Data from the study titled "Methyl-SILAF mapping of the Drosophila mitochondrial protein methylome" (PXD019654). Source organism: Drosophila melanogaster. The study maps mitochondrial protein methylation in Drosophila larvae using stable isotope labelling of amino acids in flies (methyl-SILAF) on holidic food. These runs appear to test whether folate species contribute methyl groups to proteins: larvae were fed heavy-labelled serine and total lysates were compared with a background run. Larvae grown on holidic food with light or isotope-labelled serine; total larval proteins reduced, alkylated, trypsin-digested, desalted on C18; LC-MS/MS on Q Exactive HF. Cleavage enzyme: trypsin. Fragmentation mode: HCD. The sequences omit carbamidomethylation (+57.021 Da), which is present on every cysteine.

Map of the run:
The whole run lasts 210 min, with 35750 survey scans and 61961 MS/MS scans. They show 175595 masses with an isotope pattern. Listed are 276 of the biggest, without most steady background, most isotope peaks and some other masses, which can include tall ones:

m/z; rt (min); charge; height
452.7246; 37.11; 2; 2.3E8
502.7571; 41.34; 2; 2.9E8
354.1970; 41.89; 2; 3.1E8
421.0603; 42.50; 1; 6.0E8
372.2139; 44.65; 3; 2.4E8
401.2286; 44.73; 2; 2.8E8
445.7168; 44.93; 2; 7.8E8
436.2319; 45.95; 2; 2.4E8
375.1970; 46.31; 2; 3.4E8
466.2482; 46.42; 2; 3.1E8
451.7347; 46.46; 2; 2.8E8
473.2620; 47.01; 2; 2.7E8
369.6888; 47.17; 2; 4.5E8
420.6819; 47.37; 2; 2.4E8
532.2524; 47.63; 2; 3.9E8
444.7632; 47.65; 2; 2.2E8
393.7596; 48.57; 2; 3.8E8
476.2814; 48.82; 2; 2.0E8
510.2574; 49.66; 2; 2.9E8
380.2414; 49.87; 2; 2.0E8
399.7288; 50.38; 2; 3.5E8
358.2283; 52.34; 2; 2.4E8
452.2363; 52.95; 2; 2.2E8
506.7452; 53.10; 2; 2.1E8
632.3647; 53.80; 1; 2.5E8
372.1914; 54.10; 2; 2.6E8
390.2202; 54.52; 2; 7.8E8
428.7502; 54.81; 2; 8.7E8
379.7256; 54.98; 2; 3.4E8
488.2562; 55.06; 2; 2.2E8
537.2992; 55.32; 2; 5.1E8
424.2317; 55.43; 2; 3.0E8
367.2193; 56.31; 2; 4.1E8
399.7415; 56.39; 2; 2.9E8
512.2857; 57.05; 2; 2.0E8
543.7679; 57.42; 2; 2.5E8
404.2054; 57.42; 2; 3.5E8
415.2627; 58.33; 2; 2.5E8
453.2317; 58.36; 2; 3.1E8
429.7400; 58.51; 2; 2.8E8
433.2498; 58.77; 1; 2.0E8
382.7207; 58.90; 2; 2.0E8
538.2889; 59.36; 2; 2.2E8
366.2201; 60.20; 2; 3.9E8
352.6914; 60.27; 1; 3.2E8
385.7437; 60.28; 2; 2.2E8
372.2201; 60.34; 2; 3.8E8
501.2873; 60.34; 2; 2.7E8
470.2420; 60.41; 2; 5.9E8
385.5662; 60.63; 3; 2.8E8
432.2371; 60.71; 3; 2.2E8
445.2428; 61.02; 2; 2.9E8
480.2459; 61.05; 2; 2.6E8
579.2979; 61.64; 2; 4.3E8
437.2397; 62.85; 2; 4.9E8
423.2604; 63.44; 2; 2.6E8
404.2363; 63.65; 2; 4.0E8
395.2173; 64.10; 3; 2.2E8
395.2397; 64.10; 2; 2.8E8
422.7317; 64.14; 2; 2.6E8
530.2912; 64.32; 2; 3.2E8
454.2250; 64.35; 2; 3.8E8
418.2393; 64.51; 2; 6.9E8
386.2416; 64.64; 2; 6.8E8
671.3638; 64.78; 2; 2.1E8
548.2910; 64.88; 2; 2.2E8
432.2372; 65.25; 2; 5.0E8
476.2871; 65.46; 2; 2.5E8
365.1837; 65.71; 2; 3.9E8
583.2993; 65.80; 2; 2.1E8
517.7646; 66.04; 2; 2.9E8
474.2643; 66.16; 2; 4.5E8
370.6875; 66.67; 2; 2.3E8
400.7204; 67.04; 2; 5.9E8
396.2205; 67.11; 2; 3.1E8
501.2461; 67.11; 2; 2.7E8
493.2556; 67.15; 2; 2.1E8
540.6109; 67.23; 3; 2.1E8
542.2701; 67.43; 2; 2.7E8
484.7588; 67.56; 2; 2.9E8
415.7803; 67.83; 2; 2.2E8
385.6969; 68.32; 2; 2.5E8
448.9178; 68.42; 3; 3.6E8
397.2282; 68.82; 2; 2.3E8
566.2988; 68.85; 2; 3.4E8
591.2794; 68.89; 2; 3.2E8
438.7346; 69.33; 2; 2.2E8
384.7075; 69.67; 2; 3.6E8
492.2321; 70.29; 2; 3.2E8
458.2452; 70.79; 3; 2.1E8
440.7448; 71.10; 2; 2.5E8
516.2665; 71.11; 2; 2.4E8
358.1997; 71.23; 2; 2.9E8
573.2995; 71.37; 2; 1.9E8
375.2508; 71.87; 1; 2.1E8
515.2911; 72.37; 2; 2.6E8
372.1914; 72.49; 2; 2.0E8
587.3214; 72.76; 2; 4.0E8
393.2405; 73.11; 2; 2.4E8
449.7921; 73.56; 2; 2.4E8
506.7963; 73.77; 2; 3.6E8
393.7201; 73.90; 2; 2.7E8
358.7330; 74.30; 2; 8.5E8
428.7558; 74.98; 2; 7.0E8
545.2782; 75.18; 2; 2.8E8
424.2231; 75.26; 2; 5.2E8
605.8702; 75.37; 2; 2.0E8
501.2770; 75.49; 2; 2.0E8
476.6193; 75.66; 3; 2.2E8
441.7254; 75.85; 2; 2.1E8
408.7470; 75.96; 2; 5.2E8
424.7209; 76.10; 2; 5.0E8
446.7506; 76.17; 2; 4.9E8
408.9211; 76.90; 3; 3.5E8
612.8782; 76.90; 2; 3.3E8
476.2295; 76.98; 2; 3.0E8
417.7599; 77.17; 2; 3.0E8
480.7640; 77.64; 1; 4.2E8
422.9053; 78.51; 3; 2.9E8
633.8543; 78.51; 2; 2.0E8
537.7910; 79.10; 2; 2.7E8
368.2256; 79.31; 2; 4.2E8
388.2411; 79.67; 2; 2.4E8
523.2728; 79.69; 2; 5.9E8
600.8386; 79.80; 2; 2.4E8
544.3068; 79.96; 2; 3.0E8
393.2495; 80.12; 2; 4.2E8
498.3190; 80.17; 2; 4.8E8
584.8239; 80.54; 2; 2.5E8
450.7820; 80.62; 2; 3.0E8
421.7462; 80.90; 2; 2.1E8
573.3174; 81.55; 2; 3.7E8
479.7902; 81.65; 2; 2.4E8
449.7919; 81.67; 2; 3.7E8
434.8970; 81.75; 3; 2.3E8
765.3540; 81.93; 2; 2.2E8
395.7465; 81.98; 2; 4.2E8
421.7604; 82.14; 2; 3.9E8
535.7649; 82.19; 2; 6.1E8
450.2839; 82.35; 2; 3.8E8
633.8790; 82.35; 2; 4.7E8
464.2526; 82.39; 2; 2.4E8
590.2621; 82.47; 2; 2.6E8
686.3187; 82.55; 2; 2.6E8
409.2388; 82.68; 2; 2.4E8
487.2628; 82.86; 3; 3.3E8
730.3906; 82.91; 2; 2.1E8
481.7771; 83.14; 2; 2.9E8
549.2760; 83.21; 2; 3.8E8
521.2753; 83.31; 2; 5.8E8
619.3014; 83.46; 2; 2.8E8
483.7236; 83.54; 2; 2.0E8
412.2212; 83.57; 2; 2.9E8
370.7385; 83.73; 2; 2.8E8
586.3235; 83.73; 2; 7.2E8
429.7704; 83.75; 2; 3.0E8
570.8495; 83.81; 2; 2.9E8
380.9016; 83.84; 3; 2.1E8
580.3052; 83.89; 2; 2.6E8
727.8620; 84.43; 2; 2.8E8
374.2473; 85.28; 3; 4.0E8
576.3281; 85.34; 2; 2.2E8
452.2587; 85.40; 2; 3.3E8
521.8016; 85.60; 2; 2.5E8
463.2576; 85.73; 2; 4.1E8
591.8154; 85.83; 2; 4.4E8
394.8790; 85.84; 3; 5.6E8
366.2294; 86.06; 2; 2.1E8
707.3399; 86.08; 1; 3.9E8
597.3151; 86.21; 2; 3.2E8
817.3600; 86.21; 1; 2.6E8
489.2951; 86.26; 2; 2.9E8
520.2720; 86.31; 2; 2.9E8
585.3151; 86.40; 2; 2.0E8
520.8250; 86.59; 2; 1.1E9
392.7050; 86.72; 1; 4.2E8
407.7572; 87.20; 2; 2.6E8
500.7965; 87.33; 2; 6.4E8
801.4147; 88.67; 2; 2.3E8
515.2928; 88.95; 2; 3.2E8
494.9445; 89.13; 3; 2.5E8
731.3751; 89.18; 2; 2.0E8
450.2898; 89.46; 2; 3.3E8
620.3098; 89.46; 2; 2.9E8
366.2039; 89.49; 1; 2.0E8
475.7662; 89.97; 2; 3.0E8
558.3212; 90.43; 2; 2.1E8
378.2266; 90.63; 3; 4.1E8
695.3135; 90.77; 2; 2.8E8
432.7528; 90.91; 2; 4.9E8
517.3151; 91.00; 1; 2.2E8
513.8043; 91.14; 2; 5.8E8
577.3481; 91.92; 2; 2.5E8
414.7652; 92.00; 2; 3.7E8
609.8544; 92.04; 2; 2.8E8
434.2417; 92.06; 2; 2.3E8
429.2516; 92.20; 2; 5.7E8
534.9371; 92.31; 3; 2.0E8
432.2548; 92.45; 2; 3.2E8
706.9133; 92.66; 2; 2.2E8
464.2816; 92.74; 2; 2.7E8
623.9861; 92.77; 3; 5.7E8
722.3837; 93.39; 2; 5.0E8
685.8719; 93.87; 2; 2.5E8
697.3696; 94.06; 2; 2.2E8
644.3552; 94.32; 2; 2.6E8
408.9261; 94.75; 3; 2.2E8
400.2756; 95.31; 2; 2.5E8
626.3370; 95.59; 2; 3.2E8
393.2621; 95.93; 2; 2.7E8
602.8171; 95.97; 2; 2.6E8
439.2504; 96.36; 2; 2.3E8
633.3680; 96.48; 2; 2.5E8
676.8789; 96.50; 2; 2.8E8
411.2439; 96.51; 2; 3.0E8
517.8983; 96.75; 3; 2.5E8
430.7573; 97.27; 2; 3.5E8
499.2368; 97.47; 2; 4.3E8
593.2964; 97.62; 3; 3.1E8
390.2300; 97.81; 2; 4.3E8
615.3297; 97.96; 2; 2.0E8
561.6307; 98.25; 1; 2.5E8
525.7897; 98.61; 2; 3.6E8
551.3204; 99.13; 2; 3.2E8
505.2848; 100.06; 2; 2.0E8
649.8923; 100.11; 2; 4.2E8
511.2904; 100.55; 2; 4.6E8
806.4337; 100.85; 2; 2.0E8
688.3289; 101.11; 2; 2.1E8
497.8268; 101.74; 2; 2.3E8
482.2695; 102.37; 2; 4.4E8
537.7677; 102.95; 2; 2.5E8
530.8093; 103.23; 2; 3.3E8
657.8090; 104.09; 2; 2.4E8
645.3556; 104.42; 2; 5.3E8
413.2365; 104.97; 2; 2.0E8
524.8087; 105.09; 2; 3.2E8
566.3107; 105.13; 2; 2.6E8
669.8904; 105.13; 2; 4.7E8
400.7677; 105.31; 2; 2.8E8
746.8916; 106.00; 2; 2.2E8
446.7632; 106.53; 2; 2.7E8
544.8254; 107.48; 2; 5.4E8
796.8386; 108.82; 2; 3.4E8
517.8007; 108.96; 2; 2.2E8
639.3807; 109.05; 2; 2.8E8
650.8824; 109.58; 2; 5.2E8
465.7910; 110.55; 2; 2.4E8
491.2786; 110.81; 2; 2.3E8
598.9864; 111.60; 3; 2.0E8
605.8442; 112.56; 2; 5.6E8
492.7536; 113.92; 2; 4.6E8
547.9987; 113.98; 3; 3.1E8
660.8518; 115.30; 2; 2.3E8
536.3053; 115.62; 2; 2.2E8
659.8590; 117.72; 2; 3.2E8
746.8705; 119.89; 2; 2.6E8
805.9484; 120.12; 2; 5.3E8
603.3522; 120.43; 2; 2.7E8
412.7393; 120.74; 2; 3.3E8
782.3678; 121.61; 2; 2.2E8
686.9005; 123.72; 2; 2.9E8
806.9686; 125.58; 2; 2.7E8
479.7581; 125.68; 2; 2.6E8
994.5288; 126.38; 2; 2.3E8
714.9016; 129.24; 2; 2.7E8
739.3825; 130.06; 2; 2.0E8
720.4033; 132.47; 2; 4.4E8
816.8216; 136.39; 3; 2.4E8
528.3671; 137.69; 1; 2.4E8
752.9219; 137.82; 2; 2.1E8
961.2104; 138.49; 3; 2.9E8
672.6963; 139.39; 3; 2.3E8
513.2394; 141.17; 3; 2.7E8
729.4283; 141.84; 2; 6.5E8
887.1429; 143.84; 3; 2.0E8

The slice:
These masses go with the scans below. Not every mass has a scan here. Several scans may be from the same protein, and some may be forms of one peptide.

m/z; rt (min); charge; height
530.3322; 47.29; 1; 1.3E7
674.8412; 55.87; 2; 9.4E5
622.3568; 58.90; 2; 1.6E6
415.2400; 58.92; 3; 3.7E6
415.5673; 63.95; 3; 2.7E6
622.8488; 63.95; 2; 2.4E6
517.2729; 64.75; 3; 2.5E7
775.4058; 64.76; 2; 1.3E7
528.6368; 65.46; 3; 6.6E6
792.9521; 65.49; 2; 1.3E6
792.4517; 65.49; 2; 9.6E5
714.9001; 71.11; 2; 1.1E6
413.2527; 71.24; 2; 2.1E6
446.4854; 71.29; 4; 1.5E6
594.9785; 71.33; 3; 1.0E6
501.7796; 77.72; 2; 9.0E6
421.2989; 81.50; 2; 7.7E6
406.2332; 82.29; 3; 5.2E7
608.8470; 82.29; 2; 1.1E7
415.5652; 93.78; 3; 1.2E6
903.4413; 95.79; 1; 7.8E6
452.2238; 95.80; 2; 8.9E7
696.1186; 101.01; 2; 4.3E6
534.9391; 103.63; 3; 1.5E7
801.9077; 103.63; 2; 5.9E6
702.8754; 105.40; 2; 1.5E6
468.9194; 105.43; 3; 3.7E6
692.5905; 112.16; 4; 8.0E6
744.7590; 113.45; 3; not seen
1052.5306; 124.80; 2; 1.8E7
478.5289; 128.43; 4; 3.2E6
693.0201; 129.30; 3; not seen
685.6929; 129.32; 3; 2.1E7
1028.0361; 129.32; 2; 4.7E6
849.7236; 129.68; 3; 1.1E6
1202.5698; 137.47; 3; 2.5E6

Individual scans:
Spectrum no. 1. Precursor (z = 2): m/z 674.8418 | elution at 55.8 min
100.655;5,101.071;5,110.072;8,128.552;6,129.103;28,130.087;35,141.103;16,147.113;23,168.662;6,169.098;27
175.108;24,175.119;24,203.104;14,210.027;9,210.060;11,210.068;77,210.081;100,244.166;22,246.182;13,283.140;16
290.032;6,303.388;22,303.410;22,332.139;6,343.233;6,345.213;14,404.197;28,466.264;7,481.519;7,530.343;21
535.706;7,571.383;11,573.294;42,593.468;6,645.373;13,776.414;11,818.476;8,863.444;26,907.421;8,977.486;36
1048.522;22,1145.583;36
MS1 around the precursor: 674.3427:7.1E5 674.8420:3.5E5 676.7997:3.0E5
Assignments: y1 175.119 | y4 530.343 | y5 645.373 | y6 776.414 | y7 863.444 | y8 977.486 | y9 1048.522 | y10 1145.583 | y10++ 573.294 | b2 203.104 | a2 175.108 | int PAN 283.140
ID: TTPANSMDLNKR selected as M+1 [secure, 99%]

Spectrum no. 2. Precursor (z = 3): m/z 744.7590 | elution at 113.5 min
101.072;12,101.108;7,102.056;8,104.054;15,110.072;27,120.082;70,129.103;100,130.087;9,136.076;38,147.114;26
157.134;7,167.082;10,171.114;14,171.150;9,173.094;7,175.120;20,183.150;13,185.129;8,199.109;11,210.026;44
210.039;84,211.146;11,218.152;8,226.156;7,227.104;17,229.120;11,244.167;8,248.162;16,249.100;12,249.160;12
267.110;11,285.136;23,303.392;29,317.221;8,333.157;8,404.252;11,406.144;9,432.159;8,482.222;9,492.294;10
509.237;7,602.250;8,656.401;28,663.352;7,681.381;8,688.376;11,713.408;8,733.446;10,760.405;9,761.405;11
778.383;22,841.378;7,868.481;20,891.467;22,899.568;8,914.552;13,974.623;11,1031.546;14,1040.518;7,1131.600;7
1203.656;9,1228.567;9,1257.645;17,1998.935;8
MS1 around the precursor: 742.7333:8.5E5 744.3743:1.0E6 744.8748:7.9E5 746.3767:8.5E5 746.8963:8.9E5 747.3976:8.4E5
Assignments: y1 147.114 | y2 218.152 | y3 317.221 | y6 656.401 | y8 868.481 | y9 1031.546 | y11 1257.645 | b9 974.623 | y1-H2O 129.103 | y1-NH3 130.087 | a1 101.108 | int LHLQ 492.294 | int PEYPD 602.250 | imm(Q) 101.072 | imm(E) 102.056 | imm(H) 110.072 | imm(Y) 136.076
ID: KLLGALHLQPEYPDPIEVAK selected as M+1 [probable, 90%]

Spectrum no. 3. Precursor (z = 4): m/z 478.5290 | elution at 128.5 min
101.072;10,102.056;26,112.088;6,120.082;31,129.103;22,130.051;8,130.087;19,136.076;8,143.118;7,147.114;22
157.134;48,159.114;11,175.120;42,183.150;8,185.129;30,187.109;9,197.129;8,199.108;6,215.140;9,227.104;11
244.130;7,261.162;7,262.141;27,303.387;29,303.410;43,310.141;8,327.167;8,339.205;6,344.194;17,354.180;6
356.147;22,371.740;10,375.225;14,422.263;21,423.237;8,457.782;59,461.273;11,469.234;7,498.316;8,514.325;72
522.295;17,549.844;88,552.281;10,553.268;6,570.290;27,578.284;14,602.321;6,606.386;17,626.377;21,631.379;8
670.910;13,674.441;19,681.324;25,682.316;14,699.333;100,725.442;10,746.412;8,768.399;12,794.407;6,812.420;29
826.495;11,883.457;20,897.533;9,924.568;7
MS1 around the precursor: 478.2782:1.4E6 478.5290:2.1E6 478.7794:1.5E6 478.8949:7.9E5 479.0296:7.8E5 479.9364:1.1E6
Assignments: y1 175.120 | y5+++ 215.140 | y6++ 371.740 | y7++ 422.263 | y8++ 457.782 | y9++ 514.325 | y10++ 549.844 | y11++ 606.386 | y12++ 670.910 | b3 344.194 | b5 570.290 | b6 699.333 | b7 812.420 | b8 883.457 | y4-NH3 498.316 | y5-NH3 626.377 | y6-NH3 725.442 | y7-NH3 826.495 | y8-NH3 897.533 | b3-NH3 327.167 | b4-H2O 423.237 | b5-H2O 552.281 | b5-NH3 553.268 | b6-H2O 681.324 | b7-H2O 794.407 | int IA-CO 157.134 | int IA 185.129 | int TP 199.108 | int PE 227.104 | int PEE 356.147 | int PEEI 469.234 | imm(Q) 101.072 | imm(E) 102.056 | imm(R-NH3) 112.088
ID: KNTPEEIALATVQALRR selected as M+1 [secure, 99%]

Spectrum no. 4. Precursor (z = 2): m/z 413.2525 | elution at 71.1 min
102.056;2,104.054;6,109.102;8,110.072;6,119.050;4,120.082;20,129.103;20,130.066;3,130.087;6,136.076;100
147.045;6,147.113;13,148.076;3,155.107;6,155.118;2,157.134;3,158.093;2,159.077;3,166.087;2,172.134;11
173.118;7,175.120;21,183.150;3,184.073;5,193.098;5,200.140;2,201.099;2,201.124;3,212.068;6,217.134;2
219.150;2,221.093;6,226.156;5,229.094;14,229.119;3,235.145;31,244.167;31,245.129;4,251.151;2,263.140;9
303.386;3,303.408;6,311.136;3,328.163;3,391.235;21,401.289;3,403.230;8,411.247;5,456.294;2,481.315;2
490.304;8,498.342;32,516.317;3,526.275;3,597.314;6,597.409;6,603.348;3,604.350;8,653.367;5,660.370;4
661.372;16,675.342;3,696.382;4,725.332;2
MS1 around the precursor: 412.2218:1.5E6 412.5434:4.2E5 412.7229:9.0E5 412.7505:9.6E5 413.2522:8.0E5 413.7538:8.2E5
Assignments: y1 175.120 | y3 401.289 | y4 498.342 | y5 597.409 | b2 229.094 | b3 328.163 | y1-NH3 158.093 | y4-NH3 481.315 | b2-NH3 212.068 | b3-NH3 311.136 | a2 201.099
ID: NNVPLIR [probable, 95%]
Further peaks fit a co-eluting peptide: YVGSMVADVHR, charge 3, m/z 411.87; its peaks: b2 263.140 | y3 411.247 | y4 526.275 | y5 597.314 | y6 696.382

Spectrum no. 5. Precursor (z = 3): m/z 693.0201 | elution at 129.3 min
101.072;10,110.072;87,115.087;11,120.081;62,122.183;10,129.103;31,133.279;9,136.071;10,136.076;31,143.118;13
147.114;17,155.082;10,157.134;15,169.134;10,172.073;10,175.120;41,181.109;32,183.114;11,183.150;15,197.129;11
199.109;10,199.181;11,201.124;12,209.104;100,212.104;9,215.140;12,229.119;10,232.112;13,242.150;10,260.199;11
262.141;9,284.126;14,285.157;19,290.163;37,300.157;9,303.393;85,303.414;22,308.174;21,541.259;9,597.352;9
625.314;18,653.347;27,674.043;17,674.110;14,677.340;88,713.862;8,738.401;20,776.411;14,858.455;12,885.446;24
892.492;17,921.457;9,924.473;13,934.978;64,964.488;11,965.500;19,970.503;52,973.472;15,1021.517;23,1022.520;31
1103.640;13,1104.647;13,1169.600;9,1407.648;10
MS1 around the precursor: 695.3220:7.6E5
Assignments: nothing assigned
ID: not identified

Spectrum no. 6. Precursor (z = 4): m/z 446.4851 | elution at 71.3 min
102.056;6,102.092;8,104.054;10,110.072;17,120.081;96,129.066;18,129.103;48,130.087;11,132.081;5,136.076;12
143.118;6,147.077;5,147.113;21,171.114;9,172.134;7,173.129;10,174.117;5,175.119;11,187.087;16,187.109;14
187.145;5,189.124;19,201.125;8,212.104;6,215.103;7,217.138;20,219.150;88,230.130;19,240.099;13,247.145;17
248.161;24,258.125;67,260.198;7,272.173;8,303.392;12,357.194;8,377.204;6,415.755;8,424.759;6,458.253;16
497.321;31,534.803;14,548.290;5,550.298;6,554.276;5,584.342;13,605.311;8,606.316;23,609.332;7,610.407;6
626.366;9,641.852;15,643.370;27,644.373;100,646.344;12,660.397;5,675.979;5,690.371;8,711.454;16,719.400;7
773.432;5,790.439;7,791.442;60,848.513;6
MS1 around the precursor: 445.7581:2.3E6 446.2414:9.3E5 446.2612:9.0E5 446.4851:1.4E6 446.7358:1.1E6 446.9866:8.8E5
Assignments: y1 175.119 | y2 272.173 | y4 497.321 | y5 610.407 | y6 711.454 | y7 848.513 | y7++ 424.759 | y9++ 534.803 | y10++ 584.342 | y11++ 641.852 | y7-H2O++ 415.755 | b2-H2O 240.099 | a1 102.056 | imm(H) 110.072 | imm(Y) 136.076
ID: EQSGVDVGYHTIPKPR [secure, 99%]

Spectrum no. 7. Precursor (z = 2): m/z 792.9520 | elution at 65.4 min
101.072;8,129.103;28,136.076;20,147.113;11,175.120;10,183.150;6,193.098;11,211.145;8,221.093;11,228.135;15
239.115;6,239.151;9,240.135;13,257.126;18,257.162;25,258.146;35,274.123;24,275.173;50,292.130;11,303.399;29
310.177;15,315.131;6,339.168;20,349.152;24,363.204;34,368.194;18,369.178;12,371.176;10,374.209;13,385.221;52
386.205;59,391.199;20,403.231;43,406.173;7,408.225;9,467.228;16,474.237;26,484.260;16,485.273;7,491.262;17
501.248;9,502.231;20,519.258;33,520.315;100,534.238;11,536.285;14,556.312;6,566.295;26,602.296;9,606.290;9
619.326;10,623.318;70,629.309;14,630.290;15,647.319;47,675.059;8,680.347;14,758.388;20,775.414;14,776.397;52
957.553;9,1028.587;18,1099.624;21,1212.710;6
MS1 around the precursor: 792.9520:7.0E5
Assignments: y1 175.120 | y8 957.553 | y9 1028.587 | y10 1099.624 | y11 1212.710 | b2 258.146 | b4 485.273 | b5 556.312 | b2-H2O 240.135 | b10-H2O++ 519.258 | imm(Q) 101.072
ID: KENIAAGQNELLKR selected as M+1 [probable, 90%]

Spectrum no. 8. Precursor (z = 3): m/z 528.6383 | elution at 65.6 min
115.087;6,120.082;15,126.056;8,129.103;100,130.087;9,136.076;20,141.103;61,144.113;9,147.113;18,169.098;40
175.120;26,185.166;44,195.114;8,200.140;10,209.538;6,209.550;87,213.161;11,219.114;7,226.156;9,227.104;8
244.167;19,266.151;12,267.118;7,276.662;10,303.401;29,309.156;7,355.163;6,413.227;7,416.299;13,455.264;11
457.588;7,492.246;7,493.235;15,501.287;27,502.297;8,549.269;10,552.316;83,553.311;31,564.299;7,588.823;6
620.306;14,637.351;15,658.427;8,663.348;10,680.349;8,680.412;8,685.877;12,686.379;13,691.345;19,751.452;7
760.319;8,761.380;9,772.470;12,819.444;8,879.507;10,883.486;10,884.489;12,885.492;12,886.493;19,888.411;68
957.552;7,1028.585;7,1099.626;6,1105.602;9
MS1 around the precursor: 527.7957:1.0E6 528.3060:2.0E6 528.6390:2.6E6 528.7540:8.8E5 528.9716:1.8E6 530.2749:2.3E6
Assignments: y1 175.120 | y3 416.299 | y5 658.427 | y6 772.470 | y8 957.552 | y9 1028.585 | y10 1099.626 | y3-NH3++ 200.140 | b3-NH3 355.163
ID: KENIAAGQNELLKR [probable, 90%]
Further peaks fit a co-eluting peptide: LVPPAPEGAAKPPNPK, charge 3, m/z 528.30; its peaks: y1 147.113 | b2 213.161 | y2 244.167 | y4 455.264 | y5 552.316 | y6 680.412 | y7 751.452 | y9 879.507 | y11 1105.602

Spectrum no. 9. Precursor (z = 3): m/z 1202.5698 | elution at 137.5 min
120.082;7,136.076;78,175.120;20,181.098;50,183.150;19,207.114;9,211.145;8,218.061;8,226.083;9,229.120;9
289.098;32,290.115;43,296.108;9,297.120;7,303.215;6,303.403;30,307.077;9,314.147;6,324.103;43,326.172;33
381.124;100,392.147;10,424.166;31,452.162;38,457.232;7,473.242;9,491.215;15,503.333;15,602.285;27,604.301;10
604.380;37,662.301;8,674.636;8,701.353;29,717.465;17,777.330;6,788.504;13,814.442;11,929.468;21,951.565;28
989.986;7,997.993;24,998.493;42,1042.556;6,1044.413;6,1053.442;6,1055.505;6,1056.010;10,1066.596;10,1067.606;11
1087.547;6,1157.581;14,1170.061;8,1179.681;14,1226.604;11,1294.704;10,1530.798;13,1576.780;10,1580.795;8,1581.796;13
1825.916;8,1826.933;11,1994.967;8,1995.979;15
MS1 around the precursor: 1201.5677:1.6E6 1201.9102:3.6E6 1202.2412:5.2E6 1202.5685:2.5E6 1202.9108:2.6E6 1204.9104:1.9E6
Assignments: y1 175.120 | y2 303.215 | y4 503.333 | y5 604.380 | y6 717.465 | y7 788.504 | y8 951.565 | y9 1066.596 | y10 1179.681 | y11 1294.704 | y14 1581.796 | y18 1995.979 | y18++ 998.493 | y19++ 1056.010 | y21++ 1170.061 | y22++ 1226.604 | y28++ 1576.780 | b2 324.103 | b3 381.124 | b4 452.162 | b6 662.301 | b7 777.330 | b9 1053.442 | a2 296.108 | a4 424.166 | int PI-CO 183.150 | int PI 211.145 | int CG 218.061 | int ID 229.120 | int CGA 289.098 | int PID 326.172 | int DFE 392.147 | int EVID 457.232 | int PIDF 473.242 | int DFEV 491.215 | int PIDFE 602.285 | int PIDFEV 701.353 | imm(F) 120.082 | imm(Y) 136.076 | y9 isotope 1067.606
ID: YCGAPIDFEVIDIDPSTEGN(deam)DDLDYAITSIKR selected as M+2 [probable, 90%]

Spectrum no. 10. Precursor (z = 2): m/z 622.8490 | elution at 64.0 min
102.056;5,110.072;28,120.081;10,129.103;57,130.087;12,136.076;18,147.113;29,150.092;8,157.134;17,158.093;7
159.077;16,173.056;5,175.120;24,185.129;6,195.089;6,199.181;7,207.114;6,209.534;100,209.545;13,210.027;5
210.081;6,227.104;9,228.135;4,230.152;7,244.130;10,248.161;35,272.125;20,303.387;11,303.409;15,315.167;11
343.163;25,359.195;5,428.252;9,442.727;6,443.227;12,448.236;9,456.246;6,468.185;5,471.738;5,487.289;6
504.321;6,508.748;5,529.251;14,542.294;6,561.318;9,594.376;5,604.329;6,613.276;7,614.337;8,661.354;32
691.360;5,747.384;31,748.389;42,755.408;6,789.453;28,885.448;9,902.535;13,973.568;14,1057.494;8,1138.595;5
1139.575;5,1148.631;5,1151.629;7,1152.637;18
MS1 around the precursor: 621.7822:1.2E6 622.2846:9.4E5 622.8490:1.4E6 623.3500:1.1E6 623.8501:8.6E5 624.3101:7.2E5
Assignments: y1 147.113 | y2 248.161 | y5 604.329 | y6 661.354 | y7 789.453 | y8 902.535 | y9 973.568 | y9++ 487.289 | b2 173.056 | b3 272.125 | b4 343.163 | b5 456.246 | b8 755.408 | y1-H2O 129.103 | y1-NH3 130.087 | y2-H2O 230.152 | y3-H2O 359.195 | a3 244.130 | a4 315.167 | a5 428.252 | precursor-NH3++ 614.337 | int GVA 228.135 | imm(E) 102.056
ID: N(deam)GVALKGNIETK [secure, 98%]

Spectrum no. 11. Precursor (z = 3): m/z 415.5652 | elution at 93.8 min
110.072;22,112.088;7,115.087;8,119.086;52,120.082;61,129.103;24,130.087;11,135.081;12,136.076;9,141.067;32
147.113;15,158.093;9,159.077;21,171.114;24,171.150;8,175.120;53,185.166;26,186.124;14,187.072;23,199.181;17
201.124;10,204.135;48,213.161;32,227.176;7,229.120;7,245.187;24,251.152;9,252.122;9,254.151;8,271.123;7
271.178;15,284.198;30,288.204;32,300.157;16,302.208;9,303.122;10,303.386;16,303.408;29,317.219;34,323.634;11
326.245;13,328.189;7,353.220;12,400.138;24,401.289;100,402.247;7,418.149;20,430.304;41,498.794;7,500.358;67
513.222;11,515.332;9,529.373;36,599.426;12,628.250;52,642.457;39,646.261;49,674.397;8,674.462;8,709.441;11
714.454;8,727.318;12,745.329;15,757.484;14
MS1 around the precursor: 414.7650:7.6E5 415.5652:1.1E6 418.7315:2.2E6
Assignments: y1 175.120 | y2 288.204 | y3 401.289 | y4 500.358 | y5 599.426 | y6 714.454 | b2 303.122 | b3 418.149 | b5 646.261 | b5++ 323.634 | b6 745.329 | y1-NH3 158.093 | y2-NH3 271.178 | b3-H2O 400.138 | b4-H2O 513.222 | b5-H2O 628.250 | b6-H2O 727.318 | int VLI 326.245 | int IDV 328.189 | imm(H) 110.072 | imm(R-NH3) 112.088
ID: (fo)-HHDIDVVLIR [probable, 90%]

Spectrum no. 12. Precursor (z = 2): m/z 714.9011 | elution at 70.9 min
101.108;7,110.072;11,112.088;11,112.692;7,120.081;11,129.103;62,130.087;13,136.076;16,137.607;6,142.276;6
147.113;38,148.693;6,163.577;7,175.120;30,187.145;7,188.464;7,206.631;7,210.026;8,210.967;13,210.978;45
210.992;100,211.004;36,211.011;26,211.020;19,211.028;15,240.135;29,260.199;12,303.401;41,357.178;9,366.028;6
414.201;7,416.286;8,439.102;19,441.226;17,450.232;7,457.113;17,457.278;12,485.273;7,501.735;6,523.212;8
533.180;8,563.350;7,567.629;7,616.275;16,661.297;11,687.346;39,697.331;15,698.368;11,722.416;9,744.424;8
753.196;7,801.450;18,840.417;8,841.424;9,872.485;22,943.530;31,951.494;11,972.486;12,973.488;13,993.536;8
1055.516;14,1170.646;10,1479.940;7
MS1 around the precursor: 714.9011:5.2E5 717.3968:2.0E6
Assignments: y1 147.113 | y2 260.199 | y6 744.424 | y7 801.450 | y8 872.485 | y9 943.530 | y11 1170.646 | b4 485.273 | b10 1055.516 | y1-H2O 129.103 | y1-NH3 130.087 | b2-H2O 240.135 | a1 101.108 | a4 457.278 | int ENI 357.178
ID: KENIAAGQNELLK selected as M+1 [secure, 99%]

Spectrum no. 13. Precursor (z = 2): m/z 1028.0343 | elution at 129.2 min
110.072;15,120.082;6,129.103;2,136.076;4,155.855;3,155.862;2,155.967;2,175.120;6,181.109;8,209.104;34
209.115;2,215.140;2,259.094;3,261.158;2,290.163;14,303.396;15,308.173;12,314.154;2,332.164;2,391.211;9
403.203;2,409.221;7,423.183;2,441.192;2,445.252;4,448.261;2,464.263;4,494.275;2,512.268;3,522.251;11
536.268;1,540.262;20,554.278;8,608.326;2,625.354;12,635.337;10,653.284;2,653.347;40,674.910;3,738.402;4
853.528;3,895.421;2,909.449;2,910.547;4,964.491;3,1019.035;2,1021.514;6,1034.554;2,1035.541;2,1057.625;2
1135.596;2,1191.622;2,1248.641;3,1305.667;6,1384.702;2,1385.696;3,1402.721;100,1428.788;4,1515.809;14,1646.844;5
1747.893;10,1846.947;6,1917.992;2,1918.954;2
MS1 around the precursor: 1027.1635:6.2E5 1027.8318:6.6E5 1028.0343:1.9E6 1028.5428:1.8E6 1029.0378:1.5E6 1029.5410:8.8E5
Assignments: y1 175.120 | y4 494.275 | y6 738.402 | y8 964.491 | y9 1021.514 | y11 1191.622 | y12 1248.641 | y13 1305.667 | y14 1402.721 | y15 1515.809 | y16 1646.844 | y17 1747.893 | y18 1846.947 | y19 1917.992 | b2 209.104 | b3 308.173 | b4 409.221 | b5 540.262 | b6 653.347 | b11 1034.554 | y14-H2O 1384.702 | y14-NH3 1385.696 | b3-H2O 290.163 | b4-H2O 391.211 | b5-H2O 522.251 | b6-H2O 635.337 | a2 181.109 | a5 512.268 | a6 625.354 | precursor-H2O++ 1019.035 | int VTM-H2O 314.154 | int VTM 332.164 | int AVTM 403.203 | int VTML 445.252 | imm(H) 110.072 | imm(Y) 136.076
ID: HAVTMLPGGGIGPELMGYVR [secure, 99%]

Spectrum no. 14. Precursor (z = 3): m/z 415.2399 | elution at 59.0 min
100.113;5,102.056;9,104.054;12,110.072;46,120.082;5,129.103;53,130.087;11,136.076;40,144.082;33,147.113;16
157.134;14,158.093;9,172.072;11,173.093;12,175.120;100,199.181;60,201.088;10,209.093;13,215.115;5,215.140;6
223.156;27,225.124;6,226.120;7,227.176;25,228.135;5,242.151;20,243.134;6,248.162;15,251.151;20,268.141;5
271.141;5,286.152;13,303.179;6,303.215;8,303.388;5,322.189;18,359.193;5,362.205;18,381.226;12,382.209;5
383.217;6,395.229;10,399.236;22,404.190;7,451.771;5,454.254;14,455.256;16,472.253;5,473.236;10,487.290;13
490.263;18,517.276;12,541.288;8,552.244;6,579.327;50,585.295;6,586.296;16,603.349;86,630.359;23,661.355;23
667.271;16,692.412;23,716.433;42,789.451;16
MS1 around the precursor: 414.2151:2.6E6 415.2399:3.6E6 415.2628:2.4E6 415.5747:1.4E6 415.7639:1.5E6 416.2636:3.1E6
Against scan 10, this peptide measures about 0.99 Da lighter. Recurring here: scan 10's y1, y2, y6, y7 and y9++. Moved by the same mass: that scan's b2 to 172.072, b3 to 271.141.
Assignments: y1 147.113 | y2 248.162 | y6 661.355 | y7 789.451 | y7++ 395.229 | y8++ 451.771 | y9++ 487.290 | b2 172.072 | b3 271.141 | y1-H2O 129.103 | y1-NH3 130.087 | y3-H2O 359.193 | b10-NH3++ 490.263 | imm(E) 102.056
ID: NGVALKGNIETK [probable, 90%]

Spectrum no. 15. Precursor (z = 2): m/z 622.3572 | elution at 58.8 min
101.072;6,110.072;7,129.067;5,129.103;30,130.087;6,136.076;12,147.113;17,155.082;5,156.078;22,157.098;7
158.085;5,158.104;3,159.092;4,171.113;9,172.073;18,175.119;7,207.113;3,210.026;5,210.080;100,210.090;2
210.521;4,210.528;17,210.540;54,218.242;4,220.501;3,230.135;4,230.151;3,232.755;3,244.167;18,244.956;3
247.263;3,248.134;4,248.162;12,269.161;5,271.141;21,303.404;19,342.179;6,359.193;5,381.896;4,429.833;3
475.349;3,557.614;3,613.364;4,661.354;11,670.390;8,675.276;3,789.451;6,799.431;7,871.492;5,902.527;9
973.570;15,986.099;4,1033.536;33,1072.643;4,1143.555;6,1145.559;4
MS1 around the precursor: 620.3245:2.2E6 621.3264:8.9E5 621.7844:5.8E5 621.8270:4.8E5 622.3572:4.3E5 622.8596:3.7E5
Same neutral mass as scan 14, at another charge and at about the same time. Shared peaks include scan 14's b2, b3, y1, y2, y6 and y7.
Assignments: y1 147.113 | y2 248.162 | y6 661.354 | y7 789.451 | y8 902.527 | y9 973.570 | y10 1072.643 | b2 172.073 | b3 271.141 | b4 342.179 | y1-H2O 129.103 | y1-NH3 130.087 | y2-H2O 230.151 | y3-H2O 359.193
ID: NGVALKGNIETK [secure, 99%]

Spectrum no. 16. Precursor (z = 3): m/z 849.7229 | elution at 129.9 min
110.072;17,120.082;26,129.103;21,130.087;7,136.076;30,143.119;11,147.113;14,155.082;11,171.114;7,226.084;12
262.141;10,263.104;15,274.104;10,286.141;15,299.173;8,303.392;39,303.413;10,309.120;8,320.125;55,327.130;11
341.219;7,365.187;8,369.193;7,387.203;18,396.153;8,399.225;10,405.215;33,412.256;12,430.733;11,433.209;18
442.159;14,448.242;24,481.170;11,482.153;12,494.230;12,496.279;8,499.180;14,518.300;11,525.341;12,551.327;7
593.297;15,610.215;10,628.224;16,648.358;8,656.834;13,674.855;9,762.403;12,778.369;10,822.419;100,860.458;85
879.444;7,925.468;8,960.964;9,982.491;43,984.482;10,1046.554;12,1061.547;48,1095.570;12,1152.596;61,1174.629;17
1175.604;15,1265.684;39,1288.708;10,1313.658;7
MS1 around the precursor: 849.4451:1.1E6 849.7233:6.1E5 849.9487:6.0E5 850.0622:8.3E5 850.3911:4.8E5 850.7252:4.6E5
Assignments: y1 147.113 | y3 365.187 | y4 494.230 | y5 593.297 | y8 860.458 | y8++ 430.733 | y10 1046.554 | y11 1175.604 | y12++ 656.834 | b2 226.084 | b3 327.130 | b4 442.159 | b5 499.180 | b6 628.224 | y1-H2O 129.103 | y1-NH3 130.087 | b3-H2O 309.120 | b5-H2O 481.170 | b5-NH3 482.153 | b6-H2O 610.215 | int TDG 274.104 | int EHE 396.153 | int GIVE 399.225 | int PGIVE 496.279 | imm(H) 110.072 | imm(Y) 136.076
ID: (pyro)-QNTDGEYAMLEHESVPGIVESMK [secure, 99%]

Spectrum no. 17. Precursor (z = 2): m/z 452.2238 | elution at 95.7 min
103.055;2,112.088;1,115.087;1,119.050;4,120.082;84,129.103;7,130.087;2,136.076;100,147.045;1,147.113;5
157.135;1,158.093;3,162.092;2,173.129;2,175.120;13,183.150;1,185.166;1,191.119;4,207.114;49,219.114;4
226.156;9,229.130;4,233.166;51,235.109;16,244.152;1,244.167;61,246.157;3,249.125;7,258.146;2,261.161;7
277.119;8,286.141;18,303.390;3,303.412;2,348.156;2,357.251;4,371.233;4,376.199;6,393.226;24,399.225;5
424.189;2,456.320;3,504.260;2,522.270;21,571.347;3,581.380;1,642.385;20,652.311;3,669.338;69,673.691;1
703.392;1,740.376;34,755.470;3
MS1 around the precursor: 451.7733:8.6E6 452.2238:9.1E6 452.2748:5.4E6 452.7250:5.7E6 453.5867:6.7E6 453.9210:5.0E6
Assignments: y1 175.120 | y2 246.157 | y3 393.226 | y4 522.270 | y5 669.338 | y6 740.376 | b2 235.109 | y1-NH3 158.093 | y2-NH3 229.130 | y3-NH3 376.199 | y4-H2O 504.260 | y5-NH3 652.311 | a2 207.114 | int AF-CO 191.119 | int AF 219.114 | int FE-CO 249.125 | int FE 277.119 | int AFE 348.156 | int FEF 424.189 | imm(R-NH3) 112.088 | imm(F) 120.082 | imm(Y) 136.076
ID: YAFEFAR [secure, 99%]
Further peaks fit a co-eluting peptide: FIADVIPK, charge 2, m/z 451.77; its peaks: y1 147.113 | y2 244.167 | b2 261.161 | y3 357.251 | y4 456.320 | y5 571.347 | y6 642.385 | y7 755.470

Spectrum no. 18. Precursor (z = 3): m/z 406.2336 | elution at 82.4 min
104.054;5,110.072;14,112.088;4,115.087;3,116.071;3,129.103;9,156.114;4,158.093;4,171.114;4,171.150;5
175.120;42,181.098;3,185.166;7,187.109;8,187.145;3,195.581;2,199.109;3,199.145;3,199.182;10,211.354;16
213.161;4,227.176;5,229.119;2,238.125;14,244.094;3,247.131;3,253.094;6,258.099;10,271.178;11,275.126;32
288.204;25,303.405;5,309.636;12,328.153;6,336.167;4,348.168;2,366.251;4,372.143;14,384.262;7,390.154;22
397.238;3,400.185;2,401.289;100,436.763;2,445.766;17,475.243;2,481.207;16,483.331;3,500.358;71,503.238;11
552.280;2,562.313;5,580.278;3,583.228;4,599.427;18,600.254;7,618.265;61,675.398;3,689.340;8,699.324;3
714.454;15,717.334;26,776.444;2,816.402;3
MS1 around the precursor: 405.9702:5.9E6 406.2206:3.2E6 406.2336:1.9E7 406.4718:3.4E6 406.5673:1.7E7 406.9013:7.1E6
Compared with scan 11, this peptide measures about 27.99 Da lighter. The peaks in common include scan 11's y1, y2, y3, y4, y5 and y6. Shifted by that mass, divided by the ion's charge: scan 11's b2 to 275.126, b3 to 390.154, b5 to 618.265, b5++ to 309.636, b6 to 717.334.
Assignments: y1 175.120 | y2 288.204 | y3 401.289 | y4 500.358 | y5 599.427 | y6 714.454 | b2 275.126 | b3 390.154 | b3++ 195.581 | b4 503.238 | b5 618.265 | b5++ 309.636 | b6 717.334 | b7 816.402 | y1-NH3 158.093 | y2-NH3 271.178 | y3-NH3 384.262 | y4-NH3 483.331 | b3-H2O 372.143 | b5-H2O 600.254 | b6-H2O 699.324 | a2 247.131 | a4 475.243 | a6 689.340 | int VV-CO 171.150 | int VL-CO 185.166 | int VV 199.145 | int LI-CO 199.182 | int VL 213.161 | int LI 227.176 | int DI 229.119 | int HD 253.094 | int HDID 481.207 | imm(H) 110.072 | imm(R-NH3) 112.088
ID: HHDIDVVLIR [secure, 99%]

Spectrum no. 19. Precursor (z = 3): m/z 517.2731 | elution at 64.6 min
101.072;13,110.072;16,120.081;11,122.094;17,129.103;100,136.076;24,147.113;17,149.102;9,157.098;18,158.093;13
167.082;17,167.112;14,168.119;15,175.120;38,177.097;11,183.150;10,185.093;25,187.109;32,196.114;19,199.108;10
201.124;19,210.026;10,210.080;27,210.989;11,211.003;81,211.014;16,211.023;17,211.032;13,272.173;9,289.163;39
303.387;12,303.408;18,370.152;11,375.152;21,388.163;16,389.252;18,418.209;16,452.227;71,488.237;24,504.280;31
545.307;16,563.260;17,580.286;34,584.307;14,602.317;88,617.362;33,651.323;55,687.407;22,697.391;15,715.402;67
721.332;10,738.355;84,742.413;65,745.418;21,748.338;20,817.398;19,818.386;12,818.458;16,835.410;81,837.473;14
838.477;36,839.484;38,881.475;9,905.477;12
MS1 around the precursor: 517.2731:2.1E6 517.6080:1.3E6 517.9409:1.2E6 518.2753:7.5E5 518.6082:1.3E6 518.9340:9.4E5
Assignments: y1 175.120 | y3 289.163 | y4 452.227 | y5 580.286 | y6 651.323 | y7 738.355 | y8 835.410 | y8++ 418.209 | b6 602.317 | b7 715.402 | y1-NH3 158.093 | y5-NH3 563.260 | y7-NH3 721.332 | y8-H2O 817.398 | y8-NH3 818.386 | b6-H2O 584.307 | b7-H2O 697.391 | b9-H2O 881.475 | a7 687.407 | int PS-CO 157.098 | int PS-H2O 167.082 | int PS 185.093 | int VT 201.124 | int TGTD 375.152 | imm(Q) 101.072 | imm(Y) 136.076
ID: KVTGTDIPSAQYGGR [secure, 99%]

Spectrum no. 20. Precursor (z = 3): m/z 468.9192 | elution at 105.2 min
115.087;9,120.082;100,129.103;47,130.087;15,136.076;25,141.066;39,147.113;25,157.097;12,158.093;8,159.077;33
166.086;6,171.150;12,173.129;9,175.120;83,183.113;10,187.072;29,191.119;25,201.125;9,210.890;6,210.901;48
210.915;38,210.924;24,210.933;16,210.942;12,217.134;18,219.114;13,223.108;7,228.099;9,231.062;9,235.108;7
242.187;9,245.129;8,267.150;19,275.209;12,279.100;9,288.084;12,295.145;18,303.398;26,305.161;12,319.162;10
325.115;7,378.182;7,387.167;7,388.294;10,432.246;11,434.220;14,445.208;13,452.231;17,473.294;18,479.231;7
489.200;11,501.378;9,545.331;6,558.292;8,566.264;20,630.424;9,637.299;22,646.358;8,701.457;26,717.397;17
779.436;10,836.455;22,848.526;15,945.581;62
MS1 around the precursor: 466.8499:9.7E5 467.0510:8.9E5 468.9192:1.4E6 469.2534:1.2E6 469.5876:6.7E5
Assignments: y1 147.113 | y2 275.209 | y3 388.294 | y4 501.378 | y5 630.424 | y6 701.457 | y7 848.526 | y8 945.581 | y8++ 473.294 | b2 187.072 | y1-H2O 129.103 | y1-NH3 130.087 | a2 159.077 | int DDG 288.084 | int PFAE 445.208 | int PFAEI 558.292 | imm(F) 120.082
ID: ADDGTPFAEILKK [secure, 99%]

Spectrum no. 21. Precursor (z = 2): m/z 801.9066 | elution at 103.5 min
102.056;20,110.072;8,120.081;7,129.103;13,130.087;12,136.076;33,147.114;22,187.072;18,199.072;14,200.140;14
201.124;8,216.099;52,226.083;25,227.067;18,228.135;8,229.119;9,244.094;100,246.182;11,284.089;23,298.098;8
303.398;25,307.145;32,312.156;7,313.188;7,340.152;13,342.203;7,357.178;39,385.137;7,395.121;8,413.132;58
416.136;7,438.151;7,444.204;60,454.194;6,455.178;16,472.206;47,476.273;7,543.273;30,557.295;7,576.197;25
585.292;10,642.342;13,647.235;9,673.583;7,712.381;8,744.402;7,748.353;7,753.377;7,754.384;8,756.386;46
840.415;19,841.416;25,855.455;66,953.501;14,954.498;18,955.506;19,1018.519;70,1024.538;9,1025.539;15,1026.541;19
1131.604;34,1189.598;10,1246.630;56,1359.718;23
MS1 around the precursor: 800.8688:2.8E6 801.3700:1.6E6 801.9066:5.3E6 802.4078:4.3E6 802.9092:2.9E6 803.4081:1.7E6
Assignments: y1 147.114 | y2 307.145 | y3 444.204 | y4 543.273 | y5 642.342 | y6 756.386 | y7 855.455 | y8 1018.519 | y9 1131.604 | y10 1246.630 | y11 1359.718 | b2 244.094 | b3 357.178 | b4 472.206 | b5 585.292 | b6 748.353 | y1-H2O 129.103 | y1-NH3 130.087 | b2-H2O 226.083 | b2-NH3 227.067 | b3-NH3 340.152 | b4-H2O 454.194 | b4-NH3 455.178 | a2 216.099 | a5 557.295 | int LD-CO 201.124 | int LD 229.119 | int HC 298.098 | int VNV 313.188 | int LDL 342.203 | imm(E) 102.056 | imm(H) 110.072 | imm(Y) 136.076
ID: NELDLYVNVVHCK [secure, 99%]

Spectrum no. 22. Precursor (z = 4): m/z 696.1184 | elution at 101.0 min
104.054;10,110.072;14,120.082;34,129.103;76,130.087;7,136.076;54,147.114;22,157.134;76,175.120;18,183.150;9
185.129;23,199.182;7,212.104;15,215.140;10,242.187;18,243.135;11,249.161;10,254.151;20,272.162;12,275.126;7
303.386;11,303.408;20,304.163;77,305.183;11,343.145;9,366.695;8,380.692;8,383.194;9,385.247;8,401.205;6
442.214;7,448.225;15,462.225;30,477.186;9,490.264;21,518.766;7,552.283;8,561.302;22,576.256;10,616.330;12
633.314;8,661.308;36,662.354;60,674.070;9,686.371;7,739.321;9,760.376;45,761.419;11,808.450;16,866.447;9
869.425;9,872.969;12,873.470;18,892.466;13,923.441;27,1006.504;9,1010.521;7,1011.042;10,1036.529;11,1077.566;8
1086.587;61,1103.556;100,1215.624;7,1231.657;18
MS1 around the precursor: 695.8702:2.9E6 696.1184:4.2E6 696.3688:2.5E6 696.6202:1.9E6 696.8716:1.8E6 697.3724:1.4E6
Assignments: y1 147.114 | y3 305.183 | y5 490.264 | y6 561.302 | y7 662.354 | y8 761.419 | y9 892.466 | y10 1006.504 | y11 1103.556 | y11++ 552.283 | y12 1231.657 | y12++ 616.330 | y16++ 808.450 | y17++ 872.969 | y19++ 1011.042 | b2 185.129 | b3 272.162 | b6 661.308 | b7 760.376 | b7++ 380.692 | b8 923.441 | b8++ 462.225 | b9 1036.529 | b9++ 518.766 | b18++ 1010.521 | y1-H2O 129.103 | y1-NH3 130.087 | b3-H2O 254.151 | a2 157.134 | a6 633.314 | int PN 212.104 | int TL 215.140 | int LK 242.187 | int LE 243.135 | int HH 275.126 | int PNM 343.145 | int GTLL 385.247 | int LEGT 401.205 | int PNMV 442.214 | int SDHH 477.186 | imm(M) 104.054 | imm(H) 110.072 | imm(Y) 136.076 | y17++ isotope 873.470
ID: ALSDHHVYLEGTLLKPNMVTAGQSAK selected as M+1 [secure, 99%]

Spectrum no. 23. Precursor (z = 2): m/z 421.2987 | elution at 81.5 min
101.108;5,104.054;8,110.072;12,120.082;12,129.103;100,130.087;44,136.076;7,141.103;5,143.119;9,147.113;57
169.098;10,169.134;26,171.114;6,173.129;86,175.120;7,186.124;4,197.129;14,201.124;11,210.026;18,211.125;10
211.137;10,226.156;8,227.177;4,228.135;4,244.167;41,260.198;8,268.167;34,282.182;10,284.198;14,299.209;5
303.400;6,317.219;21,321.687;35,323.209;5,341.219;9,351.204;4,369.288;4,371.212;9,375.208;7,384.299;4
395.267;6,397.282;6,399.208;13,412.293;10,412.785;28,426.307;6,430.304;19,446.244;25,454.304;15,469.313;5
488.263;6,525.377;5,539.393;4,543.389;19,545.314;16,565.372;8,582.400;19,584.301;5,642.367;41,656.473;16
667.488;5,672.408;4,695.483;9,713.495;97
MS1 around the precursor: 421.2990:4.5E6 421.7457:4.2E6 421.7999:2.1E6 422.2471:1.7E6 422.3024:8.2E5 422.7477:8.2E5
Assignments: y1 147.113 | y2 260.198 | y3 317.219 | y4 430.304 | y5 543.389 | y6 656.473 | y7 713.495 | b2 186.124 | b3 299.209 | b4 412.293 | b5 525.377 | b6 582.400 | b7 695.483 | y1-H2O 129.103 | y1-NH3 130.087 | b2-NH3 169.098 | b3-NH3 282.182 | b4-NH3 395.267 | b6-NH3 565.372 | a1 101.108 | a4 384.299 | a7 667.488 | precursor-NH3++ 412.785 | int GII 284.198 | int GIIL 397.282
ID: KGIILGIK [secure, 99%]

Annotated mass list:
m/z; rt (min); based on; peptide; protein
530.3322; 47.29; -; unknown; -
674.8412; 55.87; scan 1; TTPANSMDLNKR selected as M+1; GH08048p (Q9V9W4)
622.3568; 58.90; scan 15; NGVALKGNIETK; Idh3g
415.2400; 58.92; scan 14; NGVALKGNIETK; Idh3g
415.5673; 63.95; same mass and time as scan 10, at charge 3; N(deam)GVALKGNIETK; Idh3g
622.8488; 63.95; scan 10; N(deam)GVALKGNIETK; Idh3g
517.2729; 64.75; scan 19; KVTGTDIPSAQYGGR; Idh3g
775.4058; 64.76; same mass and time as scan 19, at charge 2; KVTGTDIPSAQYGGR; Idh3g
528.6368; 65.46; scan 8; KENIAAGQNELLKR; Ald1
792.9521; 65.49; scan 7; KENIAAGQNELLKR selected as M+1; Ald1
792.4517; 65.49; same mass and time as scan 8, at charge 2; KENIAAGQNELLKR; Ald1
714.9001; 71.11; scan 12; KENIAAGQNELLK selected as M+1; Ald1
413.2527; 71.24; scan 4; NNVPLIR; Ald1
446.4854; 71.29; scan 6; EQSGVDVGYHTIPKPR; GH08048p (Q9V9W4)
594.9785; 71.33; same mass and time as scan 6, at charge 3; EQSGVDVGYHTIPKPR; GH08048p (Q9V9W4)
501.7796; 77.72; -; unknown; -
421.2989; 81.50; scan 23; KGIILGIK; Ald1
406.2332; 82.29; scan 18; HHDIDVVLIR; Idh3g
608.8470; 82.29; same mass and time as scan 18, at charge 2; HHDIDVVLIR; Idh3g
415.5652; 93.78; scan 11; (fo)-HHDIDVVLIR; Idh3g
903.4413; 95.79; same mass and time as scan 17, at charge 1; YAFEFAR; Idh3g
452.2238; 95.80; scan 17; YAFEFAR; Idh3g
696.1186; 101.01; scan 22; ALSDHHVYLEGTLLKPNMVTAGQSAK selected as M+1; Ald1
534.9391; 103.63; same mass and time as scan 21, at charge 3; NELDLYVNVVHCK; Idh3g
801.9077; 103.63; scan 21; NELDLYVNVVHCK; Idh3g
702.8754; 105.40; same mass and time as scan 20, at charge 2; ADDGTPFAEILKK; Ald1
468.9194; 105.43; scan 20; ADDGTPFAEILKK; Ald1
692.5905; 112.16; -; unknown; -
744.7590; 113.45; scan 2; KLLGALHLQPEYPDPIEVAK selected as M+1; GH08048p (Q9V9W4)
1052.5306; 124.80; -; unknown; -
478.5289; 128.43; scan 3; KNTPEEIALATVQALRR selected as M+1; Ald1
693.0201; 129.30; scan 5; unknown; -
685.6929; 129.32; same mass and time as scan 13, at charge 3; HAVTMLPGGGIGPELMGYVR; Idh3g
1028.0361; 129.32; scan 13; HAVTMLPGGGIGPELMGYVR; Idh3g
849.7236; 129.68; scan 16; (pyro)-QNTDGEYAMLEHESVPGIVESMK; Idh3g
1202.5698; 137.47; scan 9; YCGAPIDFEVIDIDPSTEGN(deam)DDLDYAITSIKR selected as M+2; Idh3g

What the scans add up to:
- Scans 1, 2 and 6: 3 peptides of GH08048p (Dmel\CG1774, Q9V9W4). These scans cover residues 70-85, 292-303 and 445-464 of its 472 residues.
- Scans 3, 4, 7, 8, 12, 20, 22 and 23: 7 peptides of Fructose-bisphosphate aldolase (Ald1, P07764). These scans cover residues 88-108, 216-258, 287-293 and 317-330 of its 361 residues.
- Scans 9, 10, 11, 13, 14, 15, 16, 17, 18, 19 and 21: 8 peptides of Isocitrate dehydrogenase (NAD(+)) 3 non-catalytic subunit gamma, isoform A (Idh3g, Q8MT18). These scans cover residues 43-77, 82-125, 140-152, 161-193 and 206-212 of its 402 residues.